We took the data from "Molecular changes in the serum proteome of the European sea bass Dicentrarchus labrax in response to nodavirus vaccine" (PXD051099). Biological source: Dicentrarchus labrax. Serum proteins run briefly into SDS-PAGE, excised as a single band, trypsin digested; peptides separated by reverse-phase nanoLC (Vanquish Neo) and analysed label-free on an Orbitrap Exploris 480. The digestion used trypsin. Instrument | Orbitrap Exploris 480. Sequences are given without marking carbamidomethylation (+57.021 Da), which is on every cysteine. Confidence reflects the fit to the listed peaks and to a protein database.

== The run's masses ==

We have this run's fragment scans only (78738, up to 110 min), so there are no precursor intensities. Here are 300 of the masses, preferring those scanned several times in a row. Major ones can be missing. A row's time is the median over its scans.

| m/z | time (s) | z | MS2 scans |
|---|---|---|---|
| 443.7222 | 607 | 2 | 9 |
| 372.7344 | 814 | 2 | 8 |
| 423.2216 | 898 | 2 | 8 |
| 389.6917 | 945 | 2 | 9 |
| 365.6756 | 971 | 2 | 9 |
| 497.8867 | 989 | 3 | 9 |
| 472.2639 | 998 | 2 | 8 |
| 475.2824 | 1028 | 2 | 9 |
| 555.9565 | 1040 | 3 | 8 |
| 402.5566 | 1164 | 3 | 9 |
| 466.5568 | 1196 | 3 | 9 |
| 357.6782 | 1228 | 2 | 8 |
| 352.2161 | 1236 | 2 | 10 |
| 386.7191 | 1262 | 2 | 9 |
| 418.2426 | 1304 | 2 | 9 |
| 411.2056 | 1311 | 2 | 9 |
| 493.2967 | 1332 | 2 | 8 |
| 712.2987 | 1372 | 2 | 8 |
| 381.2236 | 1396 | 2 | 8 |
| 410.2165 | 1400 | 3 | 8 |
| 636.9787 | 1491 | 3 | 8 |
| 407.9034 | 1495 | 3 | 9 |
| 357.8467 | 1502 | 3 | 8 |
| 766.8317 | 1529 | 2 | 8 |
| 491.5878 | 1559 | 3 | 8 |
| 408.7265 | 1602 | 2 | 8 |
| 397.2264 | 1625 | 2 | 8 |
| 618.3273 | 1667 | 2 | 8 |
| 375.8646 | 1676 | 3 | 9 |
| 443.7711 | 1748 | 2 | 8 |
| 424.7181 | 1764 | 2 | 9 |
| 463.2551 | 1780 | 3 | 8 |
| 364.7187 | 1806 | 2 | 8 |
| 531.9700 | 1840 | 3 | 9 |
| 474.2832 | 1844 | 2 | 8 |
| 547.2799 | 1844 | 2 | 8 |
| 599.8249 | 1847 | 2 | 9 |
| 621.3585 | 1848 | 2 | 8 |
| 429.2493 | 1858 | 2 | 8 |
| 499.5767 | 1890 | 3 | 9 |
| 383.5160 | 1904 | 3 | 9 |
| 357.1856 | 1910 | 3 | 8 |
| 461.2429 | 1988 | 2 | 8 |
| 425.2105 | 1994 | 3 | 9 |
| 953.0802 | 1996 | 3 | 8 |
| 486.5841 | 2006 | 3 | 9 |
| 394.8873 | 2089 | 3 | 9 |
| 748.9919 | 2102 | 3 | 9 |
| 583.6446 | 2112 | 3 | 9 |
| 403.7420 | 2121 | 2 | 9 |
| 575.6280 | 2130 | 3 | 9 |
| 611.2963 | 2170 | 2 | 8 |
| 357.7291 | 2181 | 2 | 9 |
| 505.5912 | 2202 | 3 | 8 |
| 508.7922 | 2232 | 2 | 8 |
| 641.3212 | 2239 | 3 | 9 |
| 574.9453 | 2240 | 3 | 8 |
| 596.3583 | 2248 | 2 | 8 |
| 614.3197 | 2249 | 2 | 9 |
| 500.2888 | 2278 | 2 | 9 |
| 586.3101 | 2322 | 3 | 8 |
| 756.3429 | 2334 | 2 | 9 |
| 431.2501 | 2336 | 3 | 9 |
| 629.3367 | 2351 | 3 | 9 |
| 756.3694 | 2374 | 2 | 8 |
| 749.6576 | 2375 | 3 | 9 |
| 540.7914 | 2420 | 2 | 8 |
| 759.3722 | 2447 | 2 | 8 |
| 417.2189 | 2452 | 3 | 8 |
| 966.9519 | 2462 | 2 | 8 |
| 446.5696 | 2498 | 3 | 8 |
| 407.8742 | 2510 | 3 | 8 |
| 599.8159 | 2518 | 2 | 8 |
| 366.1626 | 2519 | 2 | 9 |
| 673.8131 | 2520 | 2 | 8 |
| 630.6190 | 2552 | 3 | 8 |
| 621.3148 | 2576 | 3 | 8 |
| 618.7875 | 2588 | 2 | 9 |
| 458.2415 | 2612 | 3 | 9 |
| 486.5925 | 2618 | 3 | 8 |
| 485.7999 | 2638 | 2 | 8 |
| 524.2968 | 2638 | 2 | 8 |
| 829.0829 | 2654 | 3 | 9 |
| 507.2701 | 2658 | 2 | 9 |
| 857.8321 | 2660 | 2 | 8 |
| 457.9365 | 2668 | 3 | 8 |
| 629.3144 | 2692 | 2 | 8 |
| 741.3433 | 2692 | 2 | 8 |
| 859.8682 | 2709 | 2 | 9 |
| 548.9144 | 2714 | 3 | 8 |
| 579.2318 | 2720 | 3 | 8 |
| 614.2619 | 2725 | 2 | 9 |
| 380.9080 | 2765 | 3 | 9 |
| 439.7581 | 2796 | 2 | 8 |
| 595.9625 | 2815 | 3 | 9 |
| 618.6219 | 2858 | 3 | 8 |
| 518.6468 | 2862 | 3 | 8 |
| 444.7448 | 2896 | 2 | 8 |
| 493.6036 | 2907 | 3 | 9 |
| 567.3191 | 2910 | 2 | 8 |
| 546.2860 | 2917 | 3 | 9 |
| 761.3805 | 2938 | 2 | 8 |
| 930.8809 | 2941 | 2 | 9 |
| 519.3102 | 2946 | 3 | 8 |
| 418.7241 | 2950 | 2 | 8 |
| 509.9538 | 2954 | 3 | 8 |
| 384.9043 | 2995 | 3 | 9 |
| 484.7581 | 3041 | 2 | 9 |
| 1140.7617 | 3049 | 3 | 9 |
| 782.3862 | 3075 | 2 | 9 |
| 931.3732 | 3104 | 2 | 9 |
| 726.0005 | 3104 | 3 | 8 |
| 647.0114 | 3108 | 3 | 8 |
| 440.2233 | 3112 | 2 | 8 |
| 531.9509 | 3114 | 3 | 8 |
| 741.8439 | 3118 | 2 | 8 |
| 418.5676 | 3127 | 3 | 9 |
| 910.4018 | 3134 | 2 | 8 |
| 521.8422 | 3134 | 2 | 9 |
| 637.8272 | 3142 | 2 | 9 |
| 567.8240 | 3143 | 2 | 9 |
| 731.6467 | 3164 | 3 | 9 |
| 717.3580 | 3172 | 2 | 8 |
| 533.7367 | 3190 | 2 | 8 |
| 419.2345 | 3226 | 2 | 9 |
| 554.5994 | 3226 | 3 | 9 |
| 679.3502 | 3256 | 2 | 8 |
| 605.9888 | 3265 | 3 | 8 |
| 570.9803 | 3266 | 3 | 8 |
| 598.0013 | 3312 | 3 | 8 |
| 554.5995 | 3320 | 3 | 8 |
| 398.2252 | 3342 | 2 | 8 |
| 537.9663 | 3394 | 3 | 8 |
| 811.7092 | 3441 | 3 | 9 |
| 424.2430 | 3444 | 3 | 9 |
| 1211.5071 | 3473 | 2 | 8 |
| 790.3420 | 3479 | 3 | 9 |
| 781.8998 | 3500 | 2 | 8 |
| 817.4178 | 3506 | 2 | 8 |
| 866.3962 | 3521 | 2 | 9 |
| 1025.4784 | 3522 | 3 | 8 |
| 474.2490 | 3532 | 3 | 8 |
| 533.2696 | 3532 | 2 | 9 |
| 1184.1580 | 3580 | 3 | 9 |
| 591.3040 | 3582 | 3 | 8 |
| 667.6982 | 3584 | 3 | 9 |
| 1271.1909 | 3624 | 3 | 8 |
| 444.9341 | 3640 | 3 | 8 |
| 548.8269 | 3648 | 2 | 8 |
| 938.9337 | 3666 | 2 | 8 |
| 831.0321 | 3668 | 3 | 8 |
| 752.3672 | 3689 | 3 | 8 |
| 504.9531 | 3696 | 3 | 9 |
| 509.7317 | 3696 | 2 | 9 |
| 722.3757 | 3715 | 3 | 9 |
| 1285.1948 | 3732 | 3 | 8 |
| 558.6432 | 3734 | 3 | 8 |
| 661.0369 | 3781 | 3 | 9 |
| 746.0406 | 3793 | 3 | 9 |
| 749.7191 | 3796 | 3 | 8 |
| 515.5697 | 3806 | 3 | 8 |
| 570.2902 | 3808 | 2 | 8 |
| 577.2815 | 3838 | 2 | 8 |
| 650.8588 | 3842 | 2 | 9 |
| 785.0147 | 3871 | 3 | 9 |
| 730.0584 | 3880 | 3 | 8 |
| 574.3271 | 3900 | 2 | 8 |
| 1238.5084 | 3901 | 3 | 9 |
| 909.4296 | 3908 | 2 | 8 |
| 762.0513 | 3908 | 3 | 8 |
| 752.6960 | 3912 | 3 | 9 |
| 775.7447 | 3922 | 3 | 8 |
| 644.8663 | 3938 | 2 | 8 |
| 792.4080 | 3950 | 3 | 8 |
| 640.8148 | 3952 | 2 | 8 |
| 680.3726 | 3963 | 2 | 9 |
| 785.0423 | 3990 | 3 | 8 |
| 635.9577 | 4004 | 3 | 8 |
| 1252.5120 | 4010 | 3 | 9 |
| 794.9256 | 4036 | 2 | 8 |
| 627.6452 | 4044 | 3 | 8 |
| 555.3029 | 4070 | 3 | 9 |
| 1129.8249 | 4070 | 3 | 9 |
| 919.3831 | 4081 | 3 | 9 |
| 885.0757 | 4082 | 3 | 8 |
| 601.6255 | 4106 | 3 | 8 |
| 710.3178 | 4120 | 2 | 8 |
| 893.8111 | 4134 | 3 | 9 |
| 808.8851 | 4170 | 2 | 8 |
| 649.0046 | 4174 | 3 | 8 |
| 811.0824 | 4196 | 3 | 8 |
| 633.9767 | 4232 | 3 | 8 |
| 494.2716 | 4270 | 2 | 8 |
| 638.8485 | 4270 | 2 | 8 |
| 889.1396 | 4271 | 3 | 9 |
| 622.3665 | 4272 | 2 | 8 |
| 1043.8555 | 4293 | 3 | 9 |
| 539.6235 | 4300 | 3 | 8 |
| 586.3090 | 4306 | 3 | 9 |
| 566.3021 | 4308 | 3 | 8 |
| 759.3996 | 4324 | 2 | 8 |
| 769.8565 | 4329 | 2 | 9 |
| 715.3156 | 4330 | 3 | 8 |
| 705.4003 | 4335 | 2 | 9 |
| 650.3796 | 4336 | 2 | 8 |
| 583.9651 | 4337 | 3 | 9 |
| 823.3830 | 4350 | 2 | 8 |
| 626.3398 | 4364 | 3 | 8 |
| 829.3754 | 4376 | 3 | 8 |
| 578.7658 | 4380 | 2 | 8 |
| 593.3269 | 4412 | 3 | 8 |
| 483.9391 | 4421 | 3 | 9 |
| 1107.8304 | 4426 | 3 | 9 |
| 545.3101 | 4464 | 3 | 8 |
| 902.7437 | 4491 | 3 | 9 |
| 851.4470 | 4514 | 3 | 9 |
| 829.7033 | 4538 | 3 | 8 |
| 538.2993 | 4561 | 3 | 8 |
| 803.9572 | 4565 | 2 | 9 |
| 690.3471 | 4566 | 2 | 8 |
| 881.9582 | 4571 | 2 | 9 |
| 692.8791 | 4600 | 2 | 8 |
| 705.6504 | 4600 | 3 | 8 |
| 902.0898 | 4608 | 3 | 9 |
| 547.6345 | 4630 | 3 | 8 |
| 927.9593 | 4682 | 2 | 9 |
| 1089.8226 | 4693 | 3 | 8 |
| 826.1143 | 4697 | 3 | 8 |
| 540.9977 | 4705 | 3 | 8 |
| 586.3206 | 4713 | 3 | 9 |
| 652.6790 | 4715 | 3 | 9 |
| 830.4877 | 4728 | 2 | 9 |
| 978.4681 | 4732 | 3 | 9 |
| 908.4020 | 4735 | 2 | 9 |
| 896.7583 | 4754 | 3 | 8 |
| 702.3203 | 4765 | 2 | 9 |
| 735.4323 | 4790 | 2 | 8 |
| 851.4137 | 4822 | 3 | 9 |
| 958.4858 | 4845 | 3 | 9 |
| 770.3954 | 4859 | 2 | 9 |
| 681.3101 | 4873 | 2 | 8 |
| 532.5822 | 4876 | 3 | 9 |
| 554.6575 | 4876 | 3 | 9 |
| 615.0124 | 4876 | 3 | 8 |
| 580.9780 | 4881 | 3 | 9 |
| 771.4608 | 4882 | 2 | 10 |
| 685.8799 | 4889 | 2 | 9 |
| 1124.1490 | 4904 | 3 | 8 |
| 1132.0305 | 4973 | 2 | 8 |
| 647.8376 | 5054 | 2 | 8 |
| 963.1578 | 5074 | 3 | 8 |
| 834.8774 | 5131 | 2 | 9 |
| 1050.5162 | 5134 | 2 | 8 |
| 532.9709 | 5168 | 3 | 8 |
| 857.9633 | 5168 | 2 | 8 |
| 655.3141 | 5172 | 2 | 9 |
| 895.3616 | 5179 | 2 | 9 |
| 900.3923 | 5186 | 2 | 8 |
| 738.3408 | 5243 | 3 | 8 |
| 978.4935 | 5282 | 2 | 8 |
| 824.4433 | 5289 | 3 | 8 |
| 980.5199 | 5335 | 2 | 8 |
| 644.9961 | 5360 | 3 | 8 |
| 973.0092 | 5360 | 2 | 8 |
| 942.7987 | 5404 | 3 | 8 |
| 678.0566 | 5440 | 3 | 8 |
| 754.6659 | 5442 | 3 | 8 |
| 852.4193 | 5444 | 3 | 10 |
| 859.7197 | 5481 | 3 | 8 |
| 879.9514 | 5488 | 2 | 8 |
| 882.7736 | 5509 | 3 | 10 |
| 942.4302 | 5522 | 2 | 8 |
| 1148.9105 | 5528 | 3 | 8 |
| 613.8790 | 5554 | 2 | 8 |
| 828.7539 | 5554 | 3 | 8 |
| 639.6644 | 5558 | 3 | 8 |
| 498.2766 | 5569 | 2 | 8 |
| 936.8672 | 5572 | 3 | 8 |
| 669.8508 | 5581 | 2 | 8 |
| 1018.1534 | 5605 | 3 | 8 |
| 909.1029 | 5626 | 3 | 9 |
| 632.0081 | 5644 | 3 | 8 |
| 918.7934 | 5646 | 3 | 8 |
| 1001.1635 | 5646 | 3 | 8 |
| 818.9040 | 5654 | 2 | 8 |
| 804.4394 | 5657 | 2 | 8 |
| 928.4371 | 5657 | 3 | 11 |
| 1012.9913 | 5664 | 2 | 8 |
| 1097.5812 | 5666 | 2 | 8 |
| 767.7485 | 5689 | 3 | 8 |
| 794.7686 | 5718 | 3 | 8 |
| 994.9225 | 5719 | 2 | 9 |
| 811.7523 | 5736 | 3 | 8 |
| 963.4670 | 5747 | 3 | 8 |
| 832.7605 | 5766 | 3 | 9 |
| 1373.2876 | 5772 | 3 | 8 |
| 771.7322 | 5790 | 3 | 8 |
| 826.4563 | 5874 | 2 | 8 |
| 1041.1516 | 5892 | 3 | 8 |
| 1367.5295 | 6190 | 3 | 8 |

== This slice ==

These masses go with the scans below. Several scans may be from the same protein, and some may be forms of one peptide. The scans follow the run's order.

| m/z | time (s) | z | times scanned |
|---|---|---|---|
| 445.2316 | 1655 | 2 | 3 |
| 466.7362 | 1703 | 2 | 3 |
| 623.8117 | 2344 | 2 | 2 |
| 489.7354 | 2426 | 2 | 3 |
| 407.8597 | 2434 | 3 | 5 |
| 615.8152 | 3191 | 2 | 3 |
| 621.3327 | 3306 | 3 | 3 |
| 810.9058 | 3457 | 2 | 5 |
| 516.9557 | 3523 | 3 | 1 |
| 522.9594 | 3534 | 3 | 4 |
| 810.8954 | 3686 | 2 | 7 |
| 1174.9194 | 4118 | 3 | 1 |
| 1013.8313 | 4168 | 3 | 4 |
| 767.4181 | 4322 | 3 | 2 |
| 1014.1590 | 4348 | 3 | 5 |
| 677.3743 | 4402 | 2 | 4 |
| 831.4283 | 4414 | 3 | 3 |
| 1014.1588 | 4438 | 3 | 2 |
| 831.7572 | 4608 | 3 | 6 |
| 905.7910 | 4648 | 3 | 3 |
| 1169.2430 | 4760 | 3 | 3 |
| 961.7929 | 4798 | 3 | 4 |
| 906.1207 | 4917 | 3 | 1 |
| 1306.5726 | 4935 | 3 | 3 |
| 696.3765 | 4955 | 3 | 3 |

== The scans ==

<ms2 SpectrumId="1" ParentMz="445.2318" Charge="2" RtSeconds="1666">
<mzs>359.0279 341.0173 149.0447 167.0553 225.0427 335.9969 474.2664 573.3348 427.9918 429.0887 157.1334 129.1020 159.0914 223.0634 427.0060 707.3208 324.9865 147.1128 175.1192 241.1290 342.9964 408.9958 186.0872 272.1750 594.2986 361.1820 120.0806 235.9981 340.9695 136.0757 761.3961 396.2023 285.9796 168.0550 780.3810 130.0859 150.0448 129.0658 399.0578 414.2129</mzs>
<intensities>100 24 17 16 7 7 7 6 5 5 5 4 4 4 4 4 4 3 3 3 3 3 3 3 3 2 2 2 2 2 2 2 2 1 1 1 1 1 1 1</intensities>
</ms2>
What each peak is:
129.0658: b2
175.1192: y1
186.0872: b3
361.1820: y3
474.2664: y4
573.3348: y5
761.3961: y7
Assignment: AGGMVIADR (90%)
From: Vitamin K-dependent protein C (A0A8C4GQZ9)

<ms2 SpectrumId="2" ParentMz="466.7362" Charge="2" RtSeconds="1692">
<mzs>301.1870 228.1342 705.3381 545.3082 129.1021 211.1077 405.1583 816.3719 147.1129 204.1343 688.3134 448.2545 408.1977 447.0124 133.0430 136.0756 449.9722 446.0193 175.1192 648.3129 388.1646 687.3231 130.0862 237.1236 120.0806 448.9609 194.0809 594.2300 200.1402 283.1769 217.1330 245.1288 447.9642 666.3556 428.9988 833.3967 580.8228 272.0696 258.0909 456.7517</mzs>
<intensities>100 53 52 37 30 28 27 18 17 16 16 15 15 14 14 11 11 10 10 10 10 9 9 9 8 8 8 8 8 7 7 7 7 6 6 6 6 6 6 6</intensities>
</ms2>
What each peak is:
120.0806: imm. F
129.1021: y1-18
130.0862: y1-17
133.0430: imm. C(cam)
147.1129: y1
200.1402: a2
204.1343: y2
211.1077: b2-17
217.1330: int(PF-28)
228.1342: b2
245.1288: int(PF)
258.0909: int(CP)
283.1769: y3-18
301.1870: y3
388.1646: b3
405.1583: int(CPF)
448.2545: y4
545.3082: y5
688.3134: y6-17
705.3381: y6
816.3719: y7-17
833.3967: y7
Assignment: VQCPFPGK (99%)
From: Vitamin K-dependent protein C (A0A8C4GQZ9)

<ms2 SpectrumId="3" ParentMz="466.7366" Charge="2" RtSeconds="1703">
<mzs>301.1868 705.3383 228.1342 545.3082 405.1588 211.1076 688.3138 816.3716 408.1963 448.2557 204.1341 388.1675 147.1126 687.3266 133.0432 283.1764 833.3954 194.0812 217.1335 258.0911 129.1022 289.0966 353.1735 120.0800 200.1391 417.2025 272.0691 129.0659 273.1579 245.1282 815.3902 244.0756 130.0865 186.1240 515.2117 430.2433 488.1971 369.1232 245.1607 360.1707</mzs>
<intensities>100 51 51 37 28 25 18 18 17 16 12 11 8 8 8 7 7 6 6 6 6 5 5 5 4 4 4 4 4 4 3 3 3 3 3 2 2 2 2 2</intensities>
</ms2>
The same precursor as scan 2 and at about the same time. The peaks in common include that scan's b3, y1, y2, y3, y4, y5, y6 and y7.
What each peak is:
120.0800: imm. F
129.1022: y1-18
130.0865: y1-17
133.0432: imm. C(cam)
147.1126: y1
186.1240: y2-18
200.1391: a2
204.1341: y2
211.1076: b2-17
217.1335: int(PF-28)
228.1342: b2
245.1282: int(PF)
258.0911: int(CP)
273.1579: y5^2
283.1764: y3-18
289.0966: int(QC)
301.1868: y3
353.1735: y6^2
360.1707: a3
388.1675: b3
405.1588: int(CPF)
417.2025: y7^2
430.2433: y4-18
448.2557: y4
545.3082: y5
688.3138: y6-17
705.3383: y6
816.3716: y7-17
833.3954: y7
Assignment: VQCPFPGK (99%)
From: Vitamin K-dependent protein C (A0A8C4GQZ9)

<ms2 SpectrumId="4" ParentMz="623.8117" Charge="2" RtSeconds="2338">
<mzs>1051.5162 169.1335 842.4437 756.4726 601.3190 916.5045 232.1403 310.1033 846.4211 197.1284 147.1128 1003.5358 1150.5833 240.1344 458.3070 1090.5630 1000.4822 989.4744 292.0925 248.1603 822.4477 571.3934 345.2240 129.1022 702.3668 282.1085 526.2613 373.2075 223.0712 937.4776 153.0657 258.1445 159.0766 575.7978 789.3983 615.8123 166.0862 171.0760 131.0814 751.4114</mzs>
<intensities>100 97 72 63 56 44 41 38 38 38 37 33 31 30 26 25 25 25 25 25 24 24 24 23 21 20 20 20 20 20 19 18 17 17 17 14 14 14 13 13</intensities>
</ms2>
What each peak is:
129.1022: y1-18
131.0814: a2
147.1128: y1
159.0766: b2
240.1344: b3-18
258.1445: b3
373.2075: y3
842.4437: y7
989.4744: y8
Assignment: ASVM[Oxidation]PVCLPEK (99%)
From: Vitamin K-dependent protein C (A0A8C4GQZ9)

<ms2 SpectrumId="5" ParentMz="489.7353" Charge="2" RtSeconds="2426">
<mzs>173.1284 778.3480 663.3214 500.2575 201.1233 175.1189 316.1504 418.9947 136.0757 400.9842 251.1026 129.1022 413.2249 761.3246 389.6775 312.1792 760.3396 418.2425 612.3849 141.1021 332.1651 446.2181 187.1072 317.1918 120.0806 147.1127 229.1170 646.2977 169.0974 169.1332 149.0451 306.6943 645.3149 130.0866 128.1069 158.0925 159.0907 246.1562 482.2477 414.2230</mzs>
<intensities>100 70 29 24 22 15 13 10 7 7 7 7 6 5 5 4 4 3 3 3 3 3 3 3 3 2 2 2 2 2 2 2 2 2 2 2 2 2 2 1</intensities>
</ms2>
What each peak is:
136.0757: imm. Y
158.0925: y1-17
173.1284: a2
175.1189: y1
201.1233: b2
229.1170: int(LD)
251.1026: int(YS)
312.1792: y2
316.1504: b3
332.1651: y5^2
389.6775: y6^2
413.2249: y3
446.2181: y7^2
482.2477: y4-18
500.2575: y4
645.3149: y5-18
646.2977: y5-17
663.3214: y5
760.3396: y6-18
761.3246: y6-17
778.3480: y6
Assignment: SLDYSTHR (99%)
From: Vitamin K-dependent protein C (A0A8C4GQZ9)

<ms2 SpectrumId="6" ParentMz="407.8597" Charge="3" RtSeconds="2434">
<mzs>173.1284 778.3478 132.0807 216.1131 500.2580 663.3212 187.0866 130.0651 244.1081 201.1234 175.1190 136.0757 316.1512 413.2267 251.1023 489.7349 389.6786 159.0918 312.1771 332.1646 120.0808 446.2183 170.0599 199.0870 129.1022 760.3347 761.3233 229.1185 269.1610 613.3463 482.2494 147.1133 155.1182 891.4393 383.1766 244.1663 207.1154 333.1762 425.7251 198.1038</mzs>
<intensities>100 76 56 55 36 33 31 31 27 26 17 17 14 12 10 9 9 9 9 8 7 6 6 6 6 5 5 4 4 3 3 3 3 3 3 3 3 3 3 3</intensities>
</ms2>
Relative to scan 5, the neutral mass is about 243.10 Da heavier. Shared peaks include that scan's y2, y3, y4, y5, y5^2, y6, y6^2 and y7^2.
What each peak is:
136.0757: imm. Y
159.0918: imm. W
173.1284: int(SL-28)
175.1190: y1
201.1234: int(SL)
207.1154: y3^2
216.1131: a2
229.1185: int(LD)
244.1081: b2
251.1023: int(YS)
312.1771: y2
316.1512: int(SLD)
332.1646: y5^2
389.6786: y6^2
413.2267: y3
446.2183: y7^2
482.2494: y4-18
489.7349: y8^2
500.2580: y4
663.3212: y5
760.3347: y6-18
761.3233: y6-17
778.3478: y6
891.4393: y7
Assignment: GWSLDYSTHR (99%)
From: Vitamin K-dependent protein C (A0A8C4GQZ9)

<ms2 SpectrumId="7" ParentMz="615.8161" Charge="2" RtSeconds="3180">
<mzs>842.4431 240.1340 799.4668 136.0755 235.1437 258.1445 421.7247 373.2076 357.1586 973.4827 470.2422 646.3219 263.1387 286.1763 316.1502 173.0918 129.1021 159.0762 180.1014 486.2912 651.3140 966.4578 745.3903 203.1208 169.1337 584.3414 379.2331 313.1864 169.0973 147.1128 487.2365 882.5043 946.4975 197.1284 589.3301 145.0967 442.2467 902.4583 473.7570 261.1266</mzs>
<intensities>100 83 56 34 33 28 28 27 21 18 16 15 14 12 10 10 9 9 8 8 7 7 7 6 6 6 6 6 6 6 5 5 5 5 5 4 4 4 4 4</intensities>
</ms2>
Against scan 4, the neutral mass is about 15.99 Da lighter. Shared peaks include that scan's b2, b3, y1, y3 and y7. Shifted by that mass: scan 4's y8 to 973.4827.
What each peak is:
129.1021: y1-18
147.1128: y1
159.0762: b2
169.1337: int(PV-28)
197.1284: int(PV)
240.1340: b3-18
258.1445: b3
357.1586: int(PVC)
373.2076: y3
421.7247: y7^2
470.2422: int(PVCL)
486.2912: y4
646.3219: y5
745.3903: y6
842.4431: y7
973.4827: y8
Assignment: ASVMPVCLPEK (99%)
From: Vitamin K-dependent protein C (A0A8C4GQZ9)
Likely also present: TALM[Oxidation]PIVESVR (2+, m/z 616.34): b2 173.0918, b3 286.1763, y5 589.3301, y7 799.4668, y8 946.4975

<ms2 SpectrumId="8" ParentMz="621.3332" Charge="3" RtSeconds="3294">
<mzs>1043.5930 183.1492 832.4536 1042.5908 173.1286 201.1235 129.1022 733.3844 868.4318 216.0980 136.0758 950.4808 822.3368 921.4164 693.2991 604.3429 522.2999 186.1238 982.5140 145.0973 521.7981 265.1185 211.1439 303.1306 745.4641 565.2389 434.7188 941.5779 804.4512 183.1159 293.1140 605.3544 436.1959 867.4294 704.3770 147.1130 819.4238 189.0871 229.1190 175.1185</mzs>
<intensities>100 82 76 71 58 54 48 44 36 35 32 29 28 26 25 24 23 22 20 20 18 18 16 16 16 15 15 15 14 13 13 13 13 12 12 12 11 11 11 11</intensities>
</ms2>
What each peak is:
136.0758: imm. Y
175.1185: y1
436.1959: y3
565.2389: y4
693.2991: y5
745.4641: b6
822.3368: y6
921.4164: y7
941.5779: b8
Assignment: LKYVQLPVVEQETCR (99%)
From: Vitamin K-dependent protein C (A0A8C4GQZ9)

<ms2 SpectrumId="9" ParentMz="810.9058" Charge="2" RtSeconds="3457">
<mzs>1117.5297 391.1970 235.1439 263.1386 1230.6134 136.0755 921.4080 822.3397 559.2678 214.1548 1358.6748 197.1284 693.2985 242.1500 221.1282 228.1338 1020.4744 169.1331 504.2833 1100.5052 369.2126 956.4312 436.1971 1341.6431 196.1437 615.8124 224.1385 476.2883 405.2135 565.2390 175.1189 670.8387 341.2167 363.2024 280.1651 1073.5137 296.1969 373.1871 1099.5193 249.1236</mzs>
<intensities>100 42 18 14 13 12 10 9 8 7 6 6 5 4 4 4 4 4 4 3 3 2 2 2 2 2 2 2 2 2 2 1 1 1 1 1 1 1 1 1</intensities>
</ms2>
Compared with scan 8, the neutral mass is about 241.18 Da lighter. Shared peaks include that scan's y1, y3, y4, y5, y6 and y7. Shifted by that mass: that scan's b6 to 504.2833 (b4 here).
What each peak is:
136.0755: imm. Y
169.1331: int(PV-28)
175.1189: y1
197.1284: int(PV)
214.1548: int(QL-28)
228.1338: int(VQ)
235.1439: a2
242.1500: int(QL)
263.1386: b2
296.1969: int(PVV)
341.2167: int(VQL)
363.2024: a3
373.1871: b3-18
391.1970: b3
436.1971: y3
476.2883: a4
504.2833: b4
559.2678: y9^2
565.2390: y4
615.8124: y10^2
670.8387: y11-18^2
693.2985: y5
822.3397: y6
921.4080: y7
1020.4744: y8
1099.5193: y9-18
1100.5052: y9-17
1117.5297: y9
1230.6134: y10
1341.6431: y11-17
1358.6748: y11
Assignment: YVQLPVVEQETCR (99%)
From: Vitamin K-dependent protein C (A0A8C4GQZ9)

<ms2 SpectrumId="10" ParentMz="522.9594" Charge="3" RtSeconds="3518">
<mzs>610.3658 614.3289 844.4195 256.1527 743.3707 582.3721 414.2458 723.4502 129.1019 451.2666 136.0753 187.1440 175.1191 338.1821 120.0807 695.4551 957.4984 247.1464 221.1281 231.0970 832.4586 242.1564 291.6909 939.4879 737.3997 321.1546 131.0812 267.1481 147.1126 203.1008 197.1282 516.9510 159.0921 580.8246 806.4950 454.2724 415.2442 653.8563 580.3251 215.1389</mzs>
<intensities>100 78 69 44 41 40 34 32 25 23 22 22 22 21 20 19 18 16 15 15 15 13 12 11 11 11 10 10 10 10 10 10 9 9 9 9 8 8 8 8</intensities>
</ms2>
What each peak is:
136.0753: imm. Y
175.1191: y1
187.1440: int(LT-28)
197.1282: int(PV)
203.1008: int(TE-28)
215.1389: int(LT)
231.0970: int(TE)
247.1464: b5-18^2
256.1527: b5^2
321.1546: y2-17
338.1821: y2
414.2458: b4
451.2666: y3
516.9510: prec-18^3
582.3721: a6
610.3658: b6
614.3289: y4
695.4551: a7
723.4502: b7
743.3707: y5
806.4950: b8-18
844.4195: y6
939.4879: y7-18
957.4984: y7
Assignment: GRVTPVLTEYLYR (99%)
From: Vitamin K-dependent protein C (A0A8C4GQZ9)

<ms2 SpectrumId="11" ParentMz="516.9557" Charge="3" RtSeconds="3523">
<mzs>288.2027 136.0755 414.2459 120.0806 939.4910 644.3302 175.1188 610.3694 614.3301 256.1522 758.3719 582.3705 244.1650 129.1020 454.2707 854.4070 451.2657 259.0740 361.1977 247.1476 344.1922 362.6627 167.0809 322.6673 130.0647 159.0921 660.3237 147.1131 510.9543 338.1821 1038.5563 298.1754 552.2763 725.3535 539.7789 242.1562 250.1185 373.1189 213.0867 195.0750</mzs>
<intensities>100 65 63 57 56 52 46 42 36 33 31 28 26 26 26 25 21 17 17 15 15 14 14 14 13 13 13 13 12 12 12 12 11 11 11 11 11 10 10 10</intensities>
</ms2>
What each peak is:
136.0755: imm. Y
175.1188: y1
195.0750: int(T[Dehydrated]E-18)
213.0867: int(T[Dehydrated]E)
247.1476: b5-18^2
256.1522: b5^2
298.1754: int(VTP)
338.1821: y2
414.2459: b4
451.2657: y3
510.9543: prec-18^3
582.3705: a6
610.3694: b6
614.3301: y4
725.3535: y5-18
939.4910: y7
1038.5563: y8
Assignment: GRVTPVLT[Dehydrated]EYLYR (45%); alternatively GRVTPVLTE[Dehydrated]YLYR (45%)
Same sequence; the site is what is uncertain.
From: Vitamin K-dependent protein C (A0A8C4GQZ9)

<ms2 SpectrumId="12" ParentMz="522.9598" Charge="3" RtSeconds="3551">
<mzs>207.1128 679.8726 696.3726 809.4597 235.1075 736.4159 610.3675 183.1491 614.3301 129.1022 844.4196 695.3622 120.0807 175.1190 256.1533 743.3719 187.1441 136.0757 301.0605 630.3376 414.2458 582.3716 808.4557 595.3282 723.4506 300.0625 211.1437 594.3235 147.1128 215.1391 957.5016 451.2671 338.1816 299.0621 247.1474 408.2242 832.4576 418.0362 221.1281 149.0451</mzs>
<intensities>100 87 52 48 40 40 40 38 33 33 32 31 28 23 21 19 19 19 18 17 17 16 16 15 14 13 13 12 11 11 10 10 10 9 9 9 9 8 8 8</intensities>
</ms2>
The same precursor as scan 10. Shared peaks include that scan's b7, y1, y2, y3, y4, y5, y6 and y7.
What each peak is:
136.0757: imm. Y
175.1190: y1
247.1474: b5-18^2
256.1533: b5^2
338.1816: y2
414.2458: b4
451.2671: y3
582.3716: a6
610.3675: b6
614.3301: y4
723.4506: b7
743.3719: y5
844.4196: y6
957.5016: y7
Assignment: GRVTPVLTEYLYR (99%)
From: Vitamin K-dependent protein C (A0A8C4GQZ9)

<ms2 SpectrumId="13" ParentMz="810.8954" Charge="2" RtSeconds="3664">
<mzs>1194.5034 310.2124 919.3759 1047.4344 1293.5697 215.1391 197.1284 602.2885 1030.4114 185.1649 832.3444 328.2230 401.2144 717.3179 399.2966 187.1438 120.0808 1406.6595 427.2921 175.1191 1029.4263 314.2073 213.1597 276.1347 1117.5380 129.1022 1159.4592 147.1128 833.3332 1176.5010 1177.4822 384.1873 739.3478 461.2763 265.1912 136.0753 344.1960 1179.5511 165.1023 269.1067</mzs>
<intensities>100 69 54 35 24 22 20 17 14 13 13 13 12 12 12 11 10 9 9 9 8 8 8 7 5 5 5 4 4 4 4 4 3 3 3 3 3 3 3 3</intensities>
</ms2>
What each peak is:
120.0808: imm. F
175.1191: y1
185.1649: int(LV-28)
187.1438: a2
197.1284: b2-18
213.1597: int(LV)
215.1391: b2
276.1347: int(FQ)
310.2124: b3-18
314.2073: int(TLV)
328.2230: b3
384.1873: y3-17
399.2966: a4
401.2144: y3
427.2921: b4
461.2763: int(TLVF)
602.2885: y5
717.3179: y6
832.3444: y7
919.3759: y8
1029.4263: y9-18
1030.4114: y9-17
1047.4344: y9
1176.5010: y10-18
1177.4822: y10-17
1194.5034: y10
1293.5697: y11
1406.6595: y12
Assignment: LTLVFQSDDSNPER (99%)
From: Vitamin K-dependent protein C (A0A8C4GQZ9)

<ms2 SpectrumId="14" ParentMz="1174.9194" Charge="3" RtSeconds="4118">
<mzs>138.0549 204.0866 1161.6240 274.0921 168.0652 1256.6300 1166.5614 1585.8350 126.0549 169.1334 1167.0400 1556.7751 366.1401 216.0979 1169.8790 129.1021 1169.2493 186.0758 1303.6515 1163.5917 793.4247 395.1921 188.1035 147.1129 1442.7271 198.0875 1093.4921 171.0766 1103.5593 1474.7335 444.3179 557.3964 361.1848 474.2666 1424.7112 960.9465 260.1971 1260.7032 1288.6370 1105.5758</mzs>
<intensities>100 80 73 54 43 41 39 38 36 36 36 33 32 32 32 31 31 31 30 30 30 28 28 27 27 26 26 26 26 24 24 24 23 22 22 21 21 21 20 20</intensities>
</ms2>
What each peak is:
129.1021: y1-18
147.1129: y1
188.1035: a2
198.0875: b2-18
216.0979: b2
260.1971: y2
361.1848: int(VNF)
395.1921: b4-17
444.3179: y4
793.4247: y14^2
960.9465: b17-17^2
1161.6240: y10
1169.2493: prec-17^3
1260.7032: y11
1288.6370: y22^2
1303.6515: b12-17
1474.7335: y26^2
1585.8350: y14
Assignment: QSPVYTASIHVHPEYNNPNNVNFNNDIALIK (90%)
From: Vitamin K-dependent protein C (A0A8C4GQZ9)

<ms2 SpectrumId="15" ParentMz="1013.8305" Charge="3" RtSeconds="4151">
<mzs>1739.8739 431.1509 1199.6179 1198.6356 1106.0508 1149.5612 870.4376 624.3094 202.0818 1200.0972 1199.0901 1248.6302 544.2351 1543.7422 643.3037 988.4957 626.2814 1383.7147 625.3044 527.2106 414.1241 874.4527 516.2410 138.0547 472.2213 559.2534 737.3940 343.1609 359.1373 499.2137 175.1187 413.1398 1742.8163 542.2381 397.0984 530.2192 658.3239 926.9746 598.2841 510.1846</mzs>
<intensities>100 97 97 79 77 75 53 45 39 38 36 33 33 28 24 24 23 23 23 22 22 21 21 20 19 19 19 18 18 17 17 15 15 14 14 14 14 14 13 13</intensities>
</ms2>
What each peak is:
175.1187: y1
202.0818: b2
343.1609: int(NDI)
359.1373: int(PTC)
413.1398: b4-18
414.1241: b4-17
431.1509: b4
472.2213: int(PTCL)
516.2410: a5
527.2106: b5-17
542.2381: int(PVCGQ)
544.2351: b5
624.3094: y5
626.2814: b6-17
643.3037: b6
737.3940: y6
870.4376: y15^2
874.4527: y7
926.9746: y16^2
988.4957: y8
1106.0508: y19^2
1149.5612: y20^2
1198.6356: y10
1199.0901: y21^2
1248.6302: y22^2
1383.7147: y12
1543.7422: y13
1739.8739: y15
Assignment: SNNDIVVSPTCLPVCGQPINHISAYQR (99%)
From: Vitamin K-dependent protein C (A0A8C4GQZ9)

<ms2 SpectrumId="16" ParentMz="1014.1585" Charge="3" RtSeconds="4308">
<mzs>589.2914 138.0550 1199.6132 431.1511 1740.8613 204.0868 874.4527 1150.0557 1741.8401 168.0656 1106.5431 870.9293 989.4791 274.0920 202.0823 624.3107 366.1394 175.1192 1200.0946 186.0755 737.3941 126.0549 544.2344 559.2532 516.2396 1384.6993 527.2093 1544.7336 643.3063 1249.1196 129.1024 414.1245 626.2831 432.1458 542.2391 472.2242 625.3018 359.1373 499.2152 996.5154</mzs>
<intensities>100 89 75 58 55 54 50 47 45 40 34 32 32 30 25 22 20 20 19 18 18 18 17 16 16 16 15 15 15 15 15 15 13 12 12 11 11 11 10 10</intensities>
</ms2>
Relative to scan 15, this peptide measures about 0.98 Da heavier. Shared peaks include scan 15's b2, b4, b5, b6, y1, y5, y6 and y7. Shifted by that mass: that scan's y8 to 989.4791, y10 to 1199.6132, y12 to 1384.6993, y13 to 1544.7336, y15 to 1740.8613.
What each peak is:
175.1192: y1
202.0823: b2
359.1373: int(PTC)
414.1245: b4-17
431.1511: b4
472.2242: int(PTCL)
516.2396: a5
527.2093: b5-17
542.2391: int(PVCGQ)
544.2344: b5
624.3107: y5
625.3018: b6-18
626.2831: b6-17
643.3063: b6
737.3941: y6
870.9293: y15^2
874.4527: y7
989.4791: y8
1106.5431: y19^2
1150.0557: y20^2
1199.6132: y10
1249.1196: y22^2
1384.6993: y12
1544.7336: y13
1740.8613: y15
Assignment: SNNDIVVSPTCLPVCGQPIN[Deamidated]HISAYQR (99%)
From: Vitamin K-dependent protein C (A0A8C4GQZ9)

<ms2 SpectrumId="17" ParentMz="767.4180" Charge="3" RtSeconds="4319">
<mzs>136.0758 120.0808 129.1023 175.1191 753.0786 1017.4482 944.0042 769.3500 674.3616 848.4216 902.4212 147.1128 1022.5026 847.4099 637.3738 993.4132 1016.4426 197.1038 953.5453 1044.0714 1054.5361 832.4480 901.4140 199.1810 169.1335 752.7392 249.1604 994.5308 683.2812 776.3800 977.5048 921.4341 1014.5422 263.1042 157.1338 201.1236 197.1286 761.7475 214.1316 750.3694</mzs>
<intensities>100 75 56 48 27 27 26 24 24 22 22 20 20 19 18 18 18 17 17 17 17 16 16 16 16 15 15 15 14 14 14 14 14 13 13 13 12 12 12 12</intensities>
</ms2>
What each peak is:
136.0758: imm. Y
175.1191: y1
197.1038: b2-17
214.1316: b2
637.3738: y5
674.3616: y10^2
761.7475: prec-17^3
832.4480: b14^2
944.0042: y15^2
953.5453: b9
994.5308: y16^2
1044.0714: y17^2
1054.5361: y8-17
Assignment: GRVTPVLTEYLYRDYISVR (90%)
From: Vitamin K-dependent protein C (A0A8C4GQZ9)

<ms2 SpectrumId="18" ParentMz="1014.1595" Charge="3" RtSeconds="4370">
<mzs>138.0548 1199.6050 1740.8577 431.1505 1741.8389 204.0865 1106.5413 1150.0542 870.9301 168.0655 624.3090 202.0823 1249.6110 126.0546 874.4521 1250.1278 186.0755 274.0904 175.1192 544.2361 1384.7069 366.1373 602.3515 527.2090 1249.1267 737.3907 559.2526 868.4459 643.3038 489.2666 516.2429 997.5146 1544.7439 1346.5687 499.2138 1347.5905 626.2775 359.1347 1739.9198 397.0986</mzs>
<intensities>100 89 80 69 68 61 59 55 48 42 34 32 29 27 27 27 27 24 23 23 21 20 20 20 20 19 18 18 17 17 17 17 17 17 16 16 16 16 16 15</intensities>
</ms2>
Same precursor as scan 16. The peaks in common include scan 16's y10, y12, y13, y15, y15^2, y19^2, y20^2 and y22^2.
What each peak is:
175.1192: y1
202.0823: b2
431.1505: b4
516.2429: a5
527.2090: b5-17
544.2361: b5
624.3090: y5
626.2775: b6-17
643.3038: b6
737.3907: y6
870.9301: y15^2
874.4521: y7
1106.5413: y19^2
1150.0542: y20^2
1199.6050: y10
1249.1267: y22^2
1384.7069: y12
1544.7439: y13
1740.8577: y15
Assignment: SNNDIVVSPTCLPVCGQPIN[Deamidated]HISAYQR (90%); alternatively SNNDIVVSPTCLPVCGQ[Deamidated]PINHISAYQR (5%)
Same sequence; the site is what is uncertain.
From: Vitamin K-dependent protein C (A0A8C4GQZ9)

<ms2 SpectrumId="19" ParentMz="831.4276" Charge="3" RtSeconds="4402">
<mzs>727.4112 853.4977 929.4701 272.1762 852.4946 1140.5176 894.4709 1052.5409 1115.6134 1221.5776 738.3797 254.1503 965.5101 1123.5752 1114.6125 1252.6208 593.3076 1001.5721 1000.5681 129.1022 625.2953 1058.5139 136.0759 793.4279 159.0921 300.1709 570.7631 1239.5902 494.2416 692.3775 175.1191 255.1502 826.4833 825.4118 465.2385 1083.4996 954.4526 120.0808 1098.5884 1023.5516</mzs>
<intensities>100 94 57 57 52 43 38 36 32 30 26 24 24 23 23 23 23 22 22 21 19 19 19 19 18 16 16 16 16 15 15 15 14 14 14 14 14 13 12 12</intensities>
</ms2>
What each peak is:
159.0921: imm. W
175.1191: y1
272.1762: a2
300.1709: b2
727.4112: y6
826.4833: y7
1023.5516: b9
1098.5884: y10
Assignment: WIMTAAHVLQENGNTVPNEVLR (90%)
From: Vitamin K-dependent protein C (A0A8C4GQZ9)
Likely also present: HASTVELSEEGVEASATTVVTSMR (3+, m/z 831.07): y4 494.2416, y5 593.3076, b6 625.2953, y6 692.3775, b7 738.3797, y7 793.4279, b8 825.4118, y8 894.4709, b9 954.4526, y9 965.5101, y10 1052.5409, b10 1083.4996, y11 1123.5752, b11 1140.5176, b12 1239.5902, y12 1252.6208

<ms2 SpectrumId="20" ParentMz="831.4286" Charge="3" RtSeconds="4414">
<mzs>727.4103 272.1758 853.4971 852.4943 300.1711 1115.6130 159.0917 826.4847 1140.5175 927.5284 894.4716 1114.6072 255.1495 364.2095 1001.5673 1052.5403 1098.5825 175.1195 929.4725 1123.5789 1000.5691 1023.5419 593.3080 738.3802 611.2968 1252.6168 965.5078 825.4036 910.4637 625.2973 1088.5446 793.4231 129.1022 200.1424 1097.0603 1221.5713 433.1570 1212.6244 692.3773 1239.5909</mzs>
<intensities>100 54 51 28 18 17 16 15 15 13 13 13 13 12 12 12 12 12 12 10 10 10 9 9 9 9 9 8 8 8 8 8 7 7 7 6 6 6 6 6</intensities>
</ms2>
Same precursor as scan 19 and at about the same time. The peaks in common include that scan's b2, b9, y1, y6 and y7.
What each peak is:
159.0917: imm. W
175.1195: y1
272.1758: a2
300.1711: b2
364.2095: y6^2
727.4103: y6
826.4847: y7
910.4637: b8
927.5284: y8
1023.5419: b9
1088.5446: y20-17^2
1097.0603: y20^2
Assignment: WIMTAAHVLQENGNTVPNEVLR (90%)
From: Vitamin K-dependent protein C (A0A8C4GQZ9)
Likely also present: HASTVELSEEGVEASATTVVTSMR (3+, m/z 831.07): y5 593.3080, b6 625.2973, y6 692.3773, b7 738.3802, y7 793.4231, y8 894.4716, y9 965.5078, y10 1052.5403, y11 1123.5789, b11 1140.5175, b12 1239.5909, y12 1252.6168

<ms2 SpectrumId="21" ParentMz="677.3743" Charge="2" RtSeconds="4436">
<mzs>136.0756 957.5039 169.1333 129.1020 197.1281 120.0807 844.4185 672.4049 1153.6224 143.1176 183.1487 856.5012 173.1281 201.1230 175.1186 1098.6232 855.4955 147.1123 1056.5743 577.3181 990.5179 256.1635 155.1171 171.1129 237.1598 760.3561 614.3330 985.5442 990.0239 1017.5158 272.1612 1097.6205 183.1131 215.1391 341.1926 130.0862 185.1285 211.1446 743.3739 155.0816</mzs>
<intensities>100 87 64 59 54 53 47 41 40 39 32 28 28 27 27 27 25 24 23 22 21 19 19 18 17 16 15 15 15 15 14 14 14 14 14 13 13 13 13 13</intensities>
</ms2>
Relative to scan 10, the neutral mass is about 213.12 Da lighter. Shared peaks include that scan's y1, y4, y5, y6 and y7. Shifted by that mass: scan 10's b4 to 201.1230 (b2 here).
What each peak is:
136.0756: imm. Y
173.1281: a2
175.1186: y1
183.1131: b2-18
201.1230: b2
577.3181: y9^2
614.3330: y4
743.3739: y5
844.4185: y6
957.5039: y7
1056.5743: y8
1153.6224: y9
Assignment: VTPVLTEYLYR (99%)
From: Vitamin K-dependent protein C (A0A8C4GQZ9)

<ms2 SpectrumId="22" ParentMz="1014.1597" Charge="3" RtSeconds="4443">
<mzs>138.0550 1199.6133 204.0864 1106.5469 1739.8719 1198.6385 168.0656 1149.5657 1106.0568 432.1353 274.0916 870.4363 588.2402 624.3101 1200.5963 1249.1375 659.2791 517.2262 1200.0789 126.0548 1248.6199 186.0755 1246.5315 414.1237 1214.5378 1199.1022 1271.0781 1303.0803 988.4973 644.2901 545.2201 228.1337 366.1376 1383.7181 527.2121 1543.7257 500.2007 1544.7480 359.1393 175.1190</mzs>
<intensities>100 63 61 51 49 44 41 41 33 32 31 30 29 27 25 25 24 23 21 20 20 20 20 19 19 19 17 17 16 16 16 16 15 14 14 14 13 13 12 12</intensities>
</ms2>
What each peak is:
175.1190: y1
228.1337: int(IN)
359.1393: int(PTC)
414.1237: b4-18
432.1353: b4
517.2262: a5
527.2121: b5-18
545.2201: b5
624.3101: y5
644.2901: b6
870.4363: y15^2
988.4973: y8
1106.0568: y19^2
1149.5657: y20^2
1198.6385: y10
1199.1022: y21^2
1200.0789: b22-18^2
1248.6199: y22^2
1383.7181: y12
1543.7257: y13
1739.8719: y15
Assignment: SN[Deamidated]NDIVVSPTCLPVCGQPINHISAYQR (50%); alternatively SNN[Deamidated]DIVVSPTCLPVCGQPINHISAYQR (40%)
Same sequence; the site is what is uncertain.
From: Vitamin K-dependent protein C (A0A8C4GQZ9)

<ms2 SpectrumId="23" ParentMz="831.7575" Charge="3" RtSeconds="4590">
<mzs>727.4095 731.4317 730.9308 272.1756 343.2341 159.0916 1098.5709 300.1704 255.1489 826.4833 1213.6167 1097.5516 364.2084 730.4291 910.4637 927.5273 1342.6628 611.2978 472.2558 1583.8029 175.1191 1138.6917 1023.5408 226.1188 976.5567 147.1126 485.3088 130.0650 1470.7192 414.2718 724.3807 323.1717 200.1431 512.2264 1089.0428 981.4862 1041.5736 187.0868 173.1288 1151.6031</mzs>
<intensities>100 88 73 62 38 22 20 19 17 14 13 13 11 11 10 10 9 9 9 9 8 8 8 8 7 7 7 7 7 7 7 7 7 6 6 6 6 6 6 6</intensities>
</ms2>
Compared with scan 20, the neutral mass is about 0.99 Da heavier. Recurring here: scan 20's b2, b8, b9, y1, y6, y6^2, y7 and y8. Moved by the same mass, divided by the ion's charge: scan 20's y20^2 to 1097.5516.
What each peak is:
159.0916: imm. W
175.1191: y1
272.1756: a2
300.1704: b2
364.2084: y6^2
727.4095: y6
826.4833: y7
910.4637: b8
927.5273: y8
1023.5408: b9
1041.5736: y9
1089.0428: y20-17^2
1097.5516: y20^2
1151.6031: b10
1213.6167: y11
1342.6628: y12
1470.7192: y13
1583.8029: y14
Assignment: WIMTAAHVLQEN[Deamidated]GNTVPNEVLR (95%)
From: Vitamin K-dependent protein C (A0A8C4GQZ9)

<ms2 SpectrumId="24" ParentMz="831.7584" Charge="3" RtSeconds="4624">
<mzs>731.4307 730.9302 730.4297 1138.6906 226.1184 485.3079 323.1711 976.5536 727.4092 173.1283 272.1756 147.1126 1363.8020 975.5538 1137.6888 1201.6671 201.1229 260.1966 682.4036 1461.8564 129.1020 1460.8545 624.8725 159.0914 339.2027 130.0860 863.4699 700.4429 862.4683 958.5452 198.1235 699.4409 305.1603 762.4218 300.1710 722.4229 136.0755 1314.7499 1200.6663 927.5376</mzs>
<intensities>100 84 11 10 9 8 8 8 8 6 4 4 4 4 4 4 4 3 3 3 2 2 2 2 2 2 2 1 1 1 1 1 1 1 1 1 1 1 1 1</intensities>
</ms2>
What each peak is: no ion series assigned
Assignment: not identified

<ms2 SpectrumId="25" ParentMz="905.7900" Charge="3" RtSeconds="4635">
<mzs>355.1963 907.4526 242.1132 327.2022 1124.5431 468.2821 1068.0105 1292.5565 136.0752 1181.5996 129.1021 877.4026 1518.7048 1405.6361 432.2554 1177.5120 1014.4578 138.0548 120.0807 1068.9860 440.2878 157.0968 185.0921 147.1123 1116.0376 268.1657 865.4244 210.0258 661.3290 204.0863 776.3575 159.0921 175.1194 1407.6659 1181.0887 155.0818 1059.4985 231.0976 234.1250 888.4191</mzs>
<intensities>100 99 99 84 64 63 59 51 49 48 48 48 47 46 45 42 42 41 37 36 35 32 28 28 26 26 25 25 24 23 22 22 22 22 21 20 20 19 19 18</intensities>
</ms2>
What each peak is:
136.0752: imm. Y
155.0818: int(PG)
157.0968: a2
175.1194: y1
185.0921: b2
242.1132: b3
268.1657: int(PGL)
327.2022: a4
355.1963: b4
432.2554: y4
440.2878: a5
468.2821: b5
661.3290: y6
776.3575: y7
877.4026: y8
1014.4578: y9
1059.4985: y19-17^2
1068.0105: y19^2
1116.0376: y20-17^2
1124.5431: y20^2
1177.5120: y10
1181.0887: y21^2
1181.5996: y21^2 isotope
1292.5565: y11
1405.6361: y12
1518.7048: y13
Assignment: SPGLIITNSNTVLLDYHTDNDGLSR (99%)
From: Vitamin K-dependent protein C (A0A8C4GQZ9)

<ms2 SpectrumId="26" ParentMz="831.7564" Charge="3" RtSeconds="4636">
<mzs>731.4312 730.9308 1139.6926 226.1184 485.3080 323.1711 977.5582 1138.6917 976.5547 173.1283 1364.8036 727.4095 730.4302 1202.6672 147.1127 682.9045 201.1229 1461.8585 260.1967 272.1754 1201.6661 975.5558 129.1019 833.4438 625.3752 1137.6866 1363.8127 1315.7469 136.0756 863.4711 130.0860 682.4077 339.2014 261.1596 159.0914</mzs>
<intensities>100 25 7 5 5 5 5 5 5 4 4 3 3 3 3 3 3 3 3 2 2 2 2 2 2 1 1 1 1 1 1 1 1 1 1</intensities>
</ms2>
What each peak is:
159.0914: imm. W
272.1754: a2
727.4095: y6
Assignment: WIMTAAHVLQEN[Deamidated]GNTVPNEVLR (30%); alternatively WIMTAAHVLQENGN[Deamidated]TVPNEVLR (5%)
Same sequence; the site is what is uncertain.
From: Vitamin K-dependent protein C (A0A8C4GQZ9), if the peptide is right

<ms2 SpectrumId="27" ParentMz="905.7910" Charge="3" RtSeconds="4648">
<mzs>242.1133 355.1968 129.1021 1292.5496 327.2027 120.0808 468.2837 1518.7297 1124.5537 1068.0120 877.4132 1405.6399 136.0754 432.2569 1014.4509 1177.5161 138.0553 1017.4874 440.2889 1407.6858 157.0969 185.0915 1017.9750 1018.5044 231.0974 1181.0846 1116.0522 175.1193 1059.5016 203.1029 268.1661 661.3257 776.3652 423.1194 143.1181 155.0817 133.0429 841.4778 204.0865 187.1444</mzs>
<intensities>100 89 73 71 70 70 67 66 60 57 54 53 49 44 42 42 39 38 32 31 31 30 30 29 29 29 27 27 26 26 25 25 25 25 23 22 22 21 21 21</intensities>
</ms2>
Same precursor as scan 25 and at about the same time. Shared peaks include that scan's y9, y10, y11, y12, y13, y19^2, y20^2 and y21^2.
What each peak is:
136.0754: imm. Y
155.0817: int(PG)
157.0969: a2
175.1193: y1
185.0915: b2
242.1133: b3
268.1661: int(PGL)
327.2027: a4
355.1968: b4
432.2569: y4
440.2889: a5
468.2837: b5
661.3257: y6
776.3652: y7
877.4132: y8
1014.4509: y9
1017.4874: y18^2
1059.5016: y19-17^2
1068.0120: y19^2
1116.0522: y20-17^2
1124.5537: y20^2
1177.5161: y10
1181.0846: y21^2
1292.5496: y11
1405.6399: y12
1518.7297: y13
Assignment: SPGLIITNSNTVLLDYHTDNDGLSR (99%)
From: Vitamin K-dependent protein C (A0A8C4GQZ9)

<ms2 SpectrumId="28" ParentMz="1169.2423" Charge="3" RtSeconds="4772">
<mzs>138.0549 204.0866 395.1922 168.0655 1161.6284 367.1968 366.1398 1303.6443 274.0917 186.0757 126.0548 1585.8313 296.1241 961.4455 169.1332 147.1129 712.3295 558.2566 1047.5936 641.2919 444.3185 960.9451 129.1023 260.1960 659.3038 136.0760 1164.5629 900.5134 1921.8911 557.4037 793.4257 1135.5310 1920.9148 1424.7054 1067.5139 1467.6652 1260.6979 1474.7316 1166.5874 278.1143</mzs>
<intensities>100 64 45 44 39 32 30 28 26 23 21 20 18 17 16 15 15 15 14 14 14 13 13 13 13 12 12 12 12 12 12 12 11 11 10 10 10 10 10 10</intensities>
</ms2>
Against scan 14, this peptide measures about 17.03 Da lighter. Shared peaks include that scan's y1, y2, y4, y10, y11, y14, y14^2 and y26^2.
What each peak is:
129.1023: y1-18
136.0760: imm. Y
147.1129: y1
260.1960: y2
278.1143: b3-18
296.1241: b3
367.1968: a4
395.1922: b4
444.3185: y4
557.4037: y5
558.2566: b5
641.2919: b6-18
659.3038: b6
712.3295: b7-18
793.4257: y14^2
900.5134: y8
960.9451: b17^2
961.4455: b17^2 isotope
1047.5936: y9
1067.5139: b10
1161.6284: y10
1166.5874: b11
1260.6979: y11
1303.6443: b12
1474.7316: y26^2
1585.8313: y14
Assignment: [Gln->pyro-Glu]-QSPVYTASIHVHPEYNNPNNVNFNNDIALIK (99%)
From: Vitamin K-dependent protein C (A0A8C4GQZ9)

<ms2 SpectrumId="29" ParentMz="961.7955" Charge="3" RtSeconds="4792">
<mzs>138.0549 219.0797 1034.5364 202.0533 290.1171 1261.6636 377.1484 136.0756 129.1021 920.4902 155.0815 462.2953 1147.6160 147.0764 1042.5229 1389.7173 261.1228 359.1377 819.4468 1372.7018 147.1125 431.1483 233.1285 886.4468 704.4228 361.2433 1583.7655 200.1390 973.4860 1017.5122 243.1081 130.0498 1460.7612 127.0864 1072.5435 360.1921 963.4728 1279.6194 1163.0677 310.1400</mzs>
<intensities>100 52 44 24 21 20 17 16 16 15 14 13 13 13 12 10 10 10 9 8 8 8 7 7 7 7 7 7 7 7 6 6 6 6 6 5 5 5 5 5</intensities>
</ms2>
Against scan 15, this peptide measures about 156.11 Da lighter. Shared peaks include scan 15's b4. Shifted by that mass: scan 15's y10 to 1042.5229 (y9 here), y15 to 1583.7655 (y14 here).
What each peak is:
130.0498: y1-17
136.0756: imm. Y
147.0764: y1
310.1400: y2
431.1483: b4
1042.5229: y9
1583.7655: y14
Assignment: SNNDIVVSPTCLPVCGQPINHISAYQ (60%)
From: Vitamin K-dependent protein C (A0A8C4GQZ9), if the peptide is right

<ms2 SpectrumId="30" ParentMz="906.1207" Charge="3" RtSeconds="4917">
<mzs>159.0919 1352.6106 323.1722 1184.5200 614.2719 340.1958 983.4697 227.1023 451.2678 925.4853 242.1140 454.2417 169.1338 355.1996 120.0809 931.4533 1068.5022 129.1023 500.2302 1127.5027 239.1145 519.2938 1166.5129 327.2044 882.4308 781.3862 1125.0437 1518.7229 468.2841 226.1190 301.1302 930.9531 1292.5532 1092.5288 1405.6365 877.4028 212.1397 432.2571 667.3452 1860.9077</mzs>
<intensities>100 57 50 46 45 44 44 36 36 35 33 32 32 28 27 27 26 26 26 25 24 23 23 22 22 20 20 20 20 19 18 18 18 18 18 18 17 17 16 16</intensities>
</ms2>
What each peak is:
242.1140: b3
327.2044: a4
355.1996: b4
432.2571: y4
468.2841: b5
877.4028: y8
1068.5022: y19^2
1125.0437: y20^2
1292.5532: y11
1405.6365: y12
1518.7229: y13
Assignment: SPGLIITNSN[Deamidated]TVLLDYHTDNDGLSR (45%); alternatively SPGLIITN[Deamidated]SNTVLLDYHTDNDGLSR (40%)
Same sequence; the site is what is uncertain.
From: Vitamin K-dependent protein C (A0A8C4GQZ9)

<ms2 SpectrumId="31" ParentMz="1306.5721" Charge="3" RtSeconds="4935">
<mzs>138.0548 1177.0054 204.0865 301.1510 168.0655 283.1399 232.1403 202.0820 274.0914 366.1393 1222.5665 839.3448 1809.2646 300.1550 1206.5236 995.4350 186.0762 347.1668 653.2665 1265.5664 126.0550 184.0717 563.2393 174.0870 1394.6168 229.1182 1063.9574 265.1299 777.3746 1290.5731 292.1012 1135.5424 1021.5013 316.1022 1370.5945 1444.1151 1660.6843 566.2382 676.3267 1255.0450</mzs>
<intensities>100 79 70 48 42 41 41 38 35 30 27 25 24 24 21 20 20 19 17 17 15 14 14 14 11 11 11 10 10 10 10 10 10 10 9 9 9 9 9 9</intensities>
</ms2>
What each peak is:
174.0870: y3^2
184.0717: b2-18
202.0820: b2
232.1403: y2
283.1399: b3-18
301.1510: b3
347.1668: y3
563.2393: y5
676.3267: y6
777.3746: y7
1021.5013: y9
1063.9574: y21^2
1135.5424: y11
1177.0054: y23^2
1206.5236: y35^3
1222.5665: y12
1255.0450: y25^2
1290.5731: y26^2
1370.5945: y27^2
1394.6168: y14
1444.1151: y28^2
1660.6843: y32^2
1809.2646: y35^2
Assignment: NSVPSLTSNMFCAGVPEGGKDSCQGDSGGPFTLTDDGR (90%)
From: Vitamin K-dependent protein C (A0A8C4GQZ9)

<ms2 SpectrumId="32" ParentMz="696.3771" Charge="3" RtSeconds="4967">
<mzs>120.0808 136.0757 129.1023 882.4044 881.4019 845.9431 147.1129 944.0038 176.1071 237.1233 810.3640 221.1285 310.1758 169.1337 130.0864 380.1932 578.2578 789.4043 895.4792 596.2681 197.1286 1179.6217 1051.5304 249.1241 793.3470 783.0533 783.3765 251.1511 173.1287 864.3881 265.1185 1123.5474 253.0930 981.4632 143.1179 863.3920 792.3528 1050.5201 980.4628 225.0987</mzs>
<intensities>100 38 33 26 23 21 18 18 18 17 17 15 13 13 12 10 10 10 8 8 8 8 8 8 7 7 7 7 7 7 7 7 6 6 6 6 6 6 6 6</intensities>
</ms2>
What each peak is:
136.0757: imm. Y
173.1287: a2
789.4043: y12^2
845.9431: y13^2
895.4792: y14^2
944.0038: y15^2
1179.6217: b10
Assignment: VTPVLTEYLYRDYISVR (90%)
From: Vitamin K-dependent protein C (A0A8C4GQZ9)

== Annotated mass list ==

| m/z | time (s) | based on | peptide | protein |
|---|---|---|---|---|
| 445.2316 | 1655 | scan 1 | AGGMVIADR | Vitamin K-dependent protein C (A0A8C4GQZ9) |
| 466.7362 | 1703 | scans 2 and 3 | VQCPFPGK | Vitamin K-dependent protein C (A0A8C4GQZ9) |
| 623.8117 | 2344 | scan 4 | ASVM[Oxidation]PVCLPEK | Vitamin K-dependent protein C (A0A8C4GQZ9) |
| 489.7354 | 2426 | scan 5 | SLDYSTHR | Vitamin K-dependent protein C (A0A8C4GQZ9) |
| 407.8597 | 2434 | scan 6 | GWSLDYSTHR | Vitamin K-dependent protein C (A0A8C4GQZ9) |
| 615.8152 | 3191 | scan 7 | ASVMPVCLPEK | Vitamin K-dependent protein C (A0A8C4GQZ9) |
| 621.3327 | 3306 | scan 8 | LKYVQLPVVEQETCR | Vitamin K-dependent protein C (A0A8C4GQZ9) |
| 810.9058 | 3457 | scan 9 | YVQLPVVEQETCR | Vitamin K-dependent protein C (A0A8C4GQZ9) |
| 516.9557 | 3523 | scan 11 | GRVTPVLT[Dehydrated]EYLYR (site uncertain) | Vitamin K-dependent protein C (A0A8C4GQZ9) |
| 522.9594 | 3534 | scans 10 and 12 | GRVTPVLTEYLYR | Vitamin K-dependent protein C (A0A8C4GQZ9) |
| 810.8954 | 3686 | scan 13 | LTLVFQSDDSNPER | Vitamin K-dependent protein C (A0A8C4GQZ9) |
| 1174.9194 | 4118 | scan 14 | QSPVYTASIHVHPEYNNPNNVNFNNDIALIK | Vitamin K-dependent protein C (A0A8C4GQZ9) |
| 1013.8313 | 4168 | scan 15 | SNNDIVVSPTCLPVCGQPINHISAYQR | Vitamin K-dependent protein C (A0A8C4GQZ9) |
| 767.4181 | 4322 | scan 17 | GRVTPVLTEYLYRDYISVR | Vitamin K-dependent protein C (A0A8C4GQZ9) |
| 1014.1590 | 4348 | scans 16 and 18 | SNNDIVVSPTCLPVCGQPIN[Deamidated]HISAYQR | Vitamin K-dependent protein C (A0A8C4GQZ9) |
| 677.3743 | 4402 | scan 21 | VTPVLTEYLYR | Vitamin K-dependent protein C (A0A8C4GQZ9) |
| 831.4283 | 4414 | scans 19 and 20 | WIMTAAHVLQENGNTVPNEVLR | Vitamin K-dependent protein C (A0A8C4GQZ9) |
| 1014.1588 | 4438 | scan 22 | SN[Deamidated]NDIVVSPTCLPVCGQPINHISAYQR (site uncertain) | Vitamin K-dependent protein C (A0A8C4GQZ9) |
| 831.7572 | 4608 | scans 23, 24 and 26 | WIMTAAHVLQEN[Deamidated]GNTVPNEVLR | Vitamin K-dependent protein C (A0A8C4GQZ9) |
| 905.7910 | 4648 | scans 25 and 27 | SPGLIITNSNTVLLDYHTDNDGLSR | Vitamin K-dependent protein C (A0A8C4GQZ9) |
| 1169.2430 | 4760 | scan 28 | [Gln->pyro-Glu]-QSPVYTASIHVHPEYNNPNNVNFNNDIALIK | Vitamin K-dependent protein C (A0A8C4GQZ9) |
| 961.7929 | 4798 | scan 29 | SNNDIVVSPTCLPVCGQPINHISAYQ (uncertain) | Vitamin K-dependent protein C (A0A8C4GQZ9), if the peptide is right |
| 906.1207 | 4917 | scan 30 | SPGLIITNSN[Deamidated]TVLLDYHTDNDGLSR (site uncertain) | Vitamin K-dependent protein C (A0A8C4GQZ9) |
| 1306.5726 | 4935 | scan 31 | NSVPSLTSNMFCAGVPEGGKDSCQGDSGGPFTLTDDGR | Vitamin K-dependent protein C (A0A8C4GQZ9) |
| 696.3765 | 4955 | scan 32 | VTPVLTEYLYRDYISVR | Vitamin K-dependent protein C (A0A8C4GQZ9) |

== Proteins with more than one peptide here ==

- Scans 1, 2, 3, 4, 5, 6, 7, 8, 9, 10, 11, 12, 13, 14, 15, 16, 17, 18, 19, 20, 21, 22, 23, 25, 27, 28, 30, 31 and 32: 17 peptides of Vitamin K-dependent protein C (A0A8C4GQZ9). These scans cover residues 454-467, 612-654, 658-676, 769-795, 820-850, 856-886, 895-905, 935-949 and 960-997 of its 1036 residues. Scans 26 and 29 may belong here too.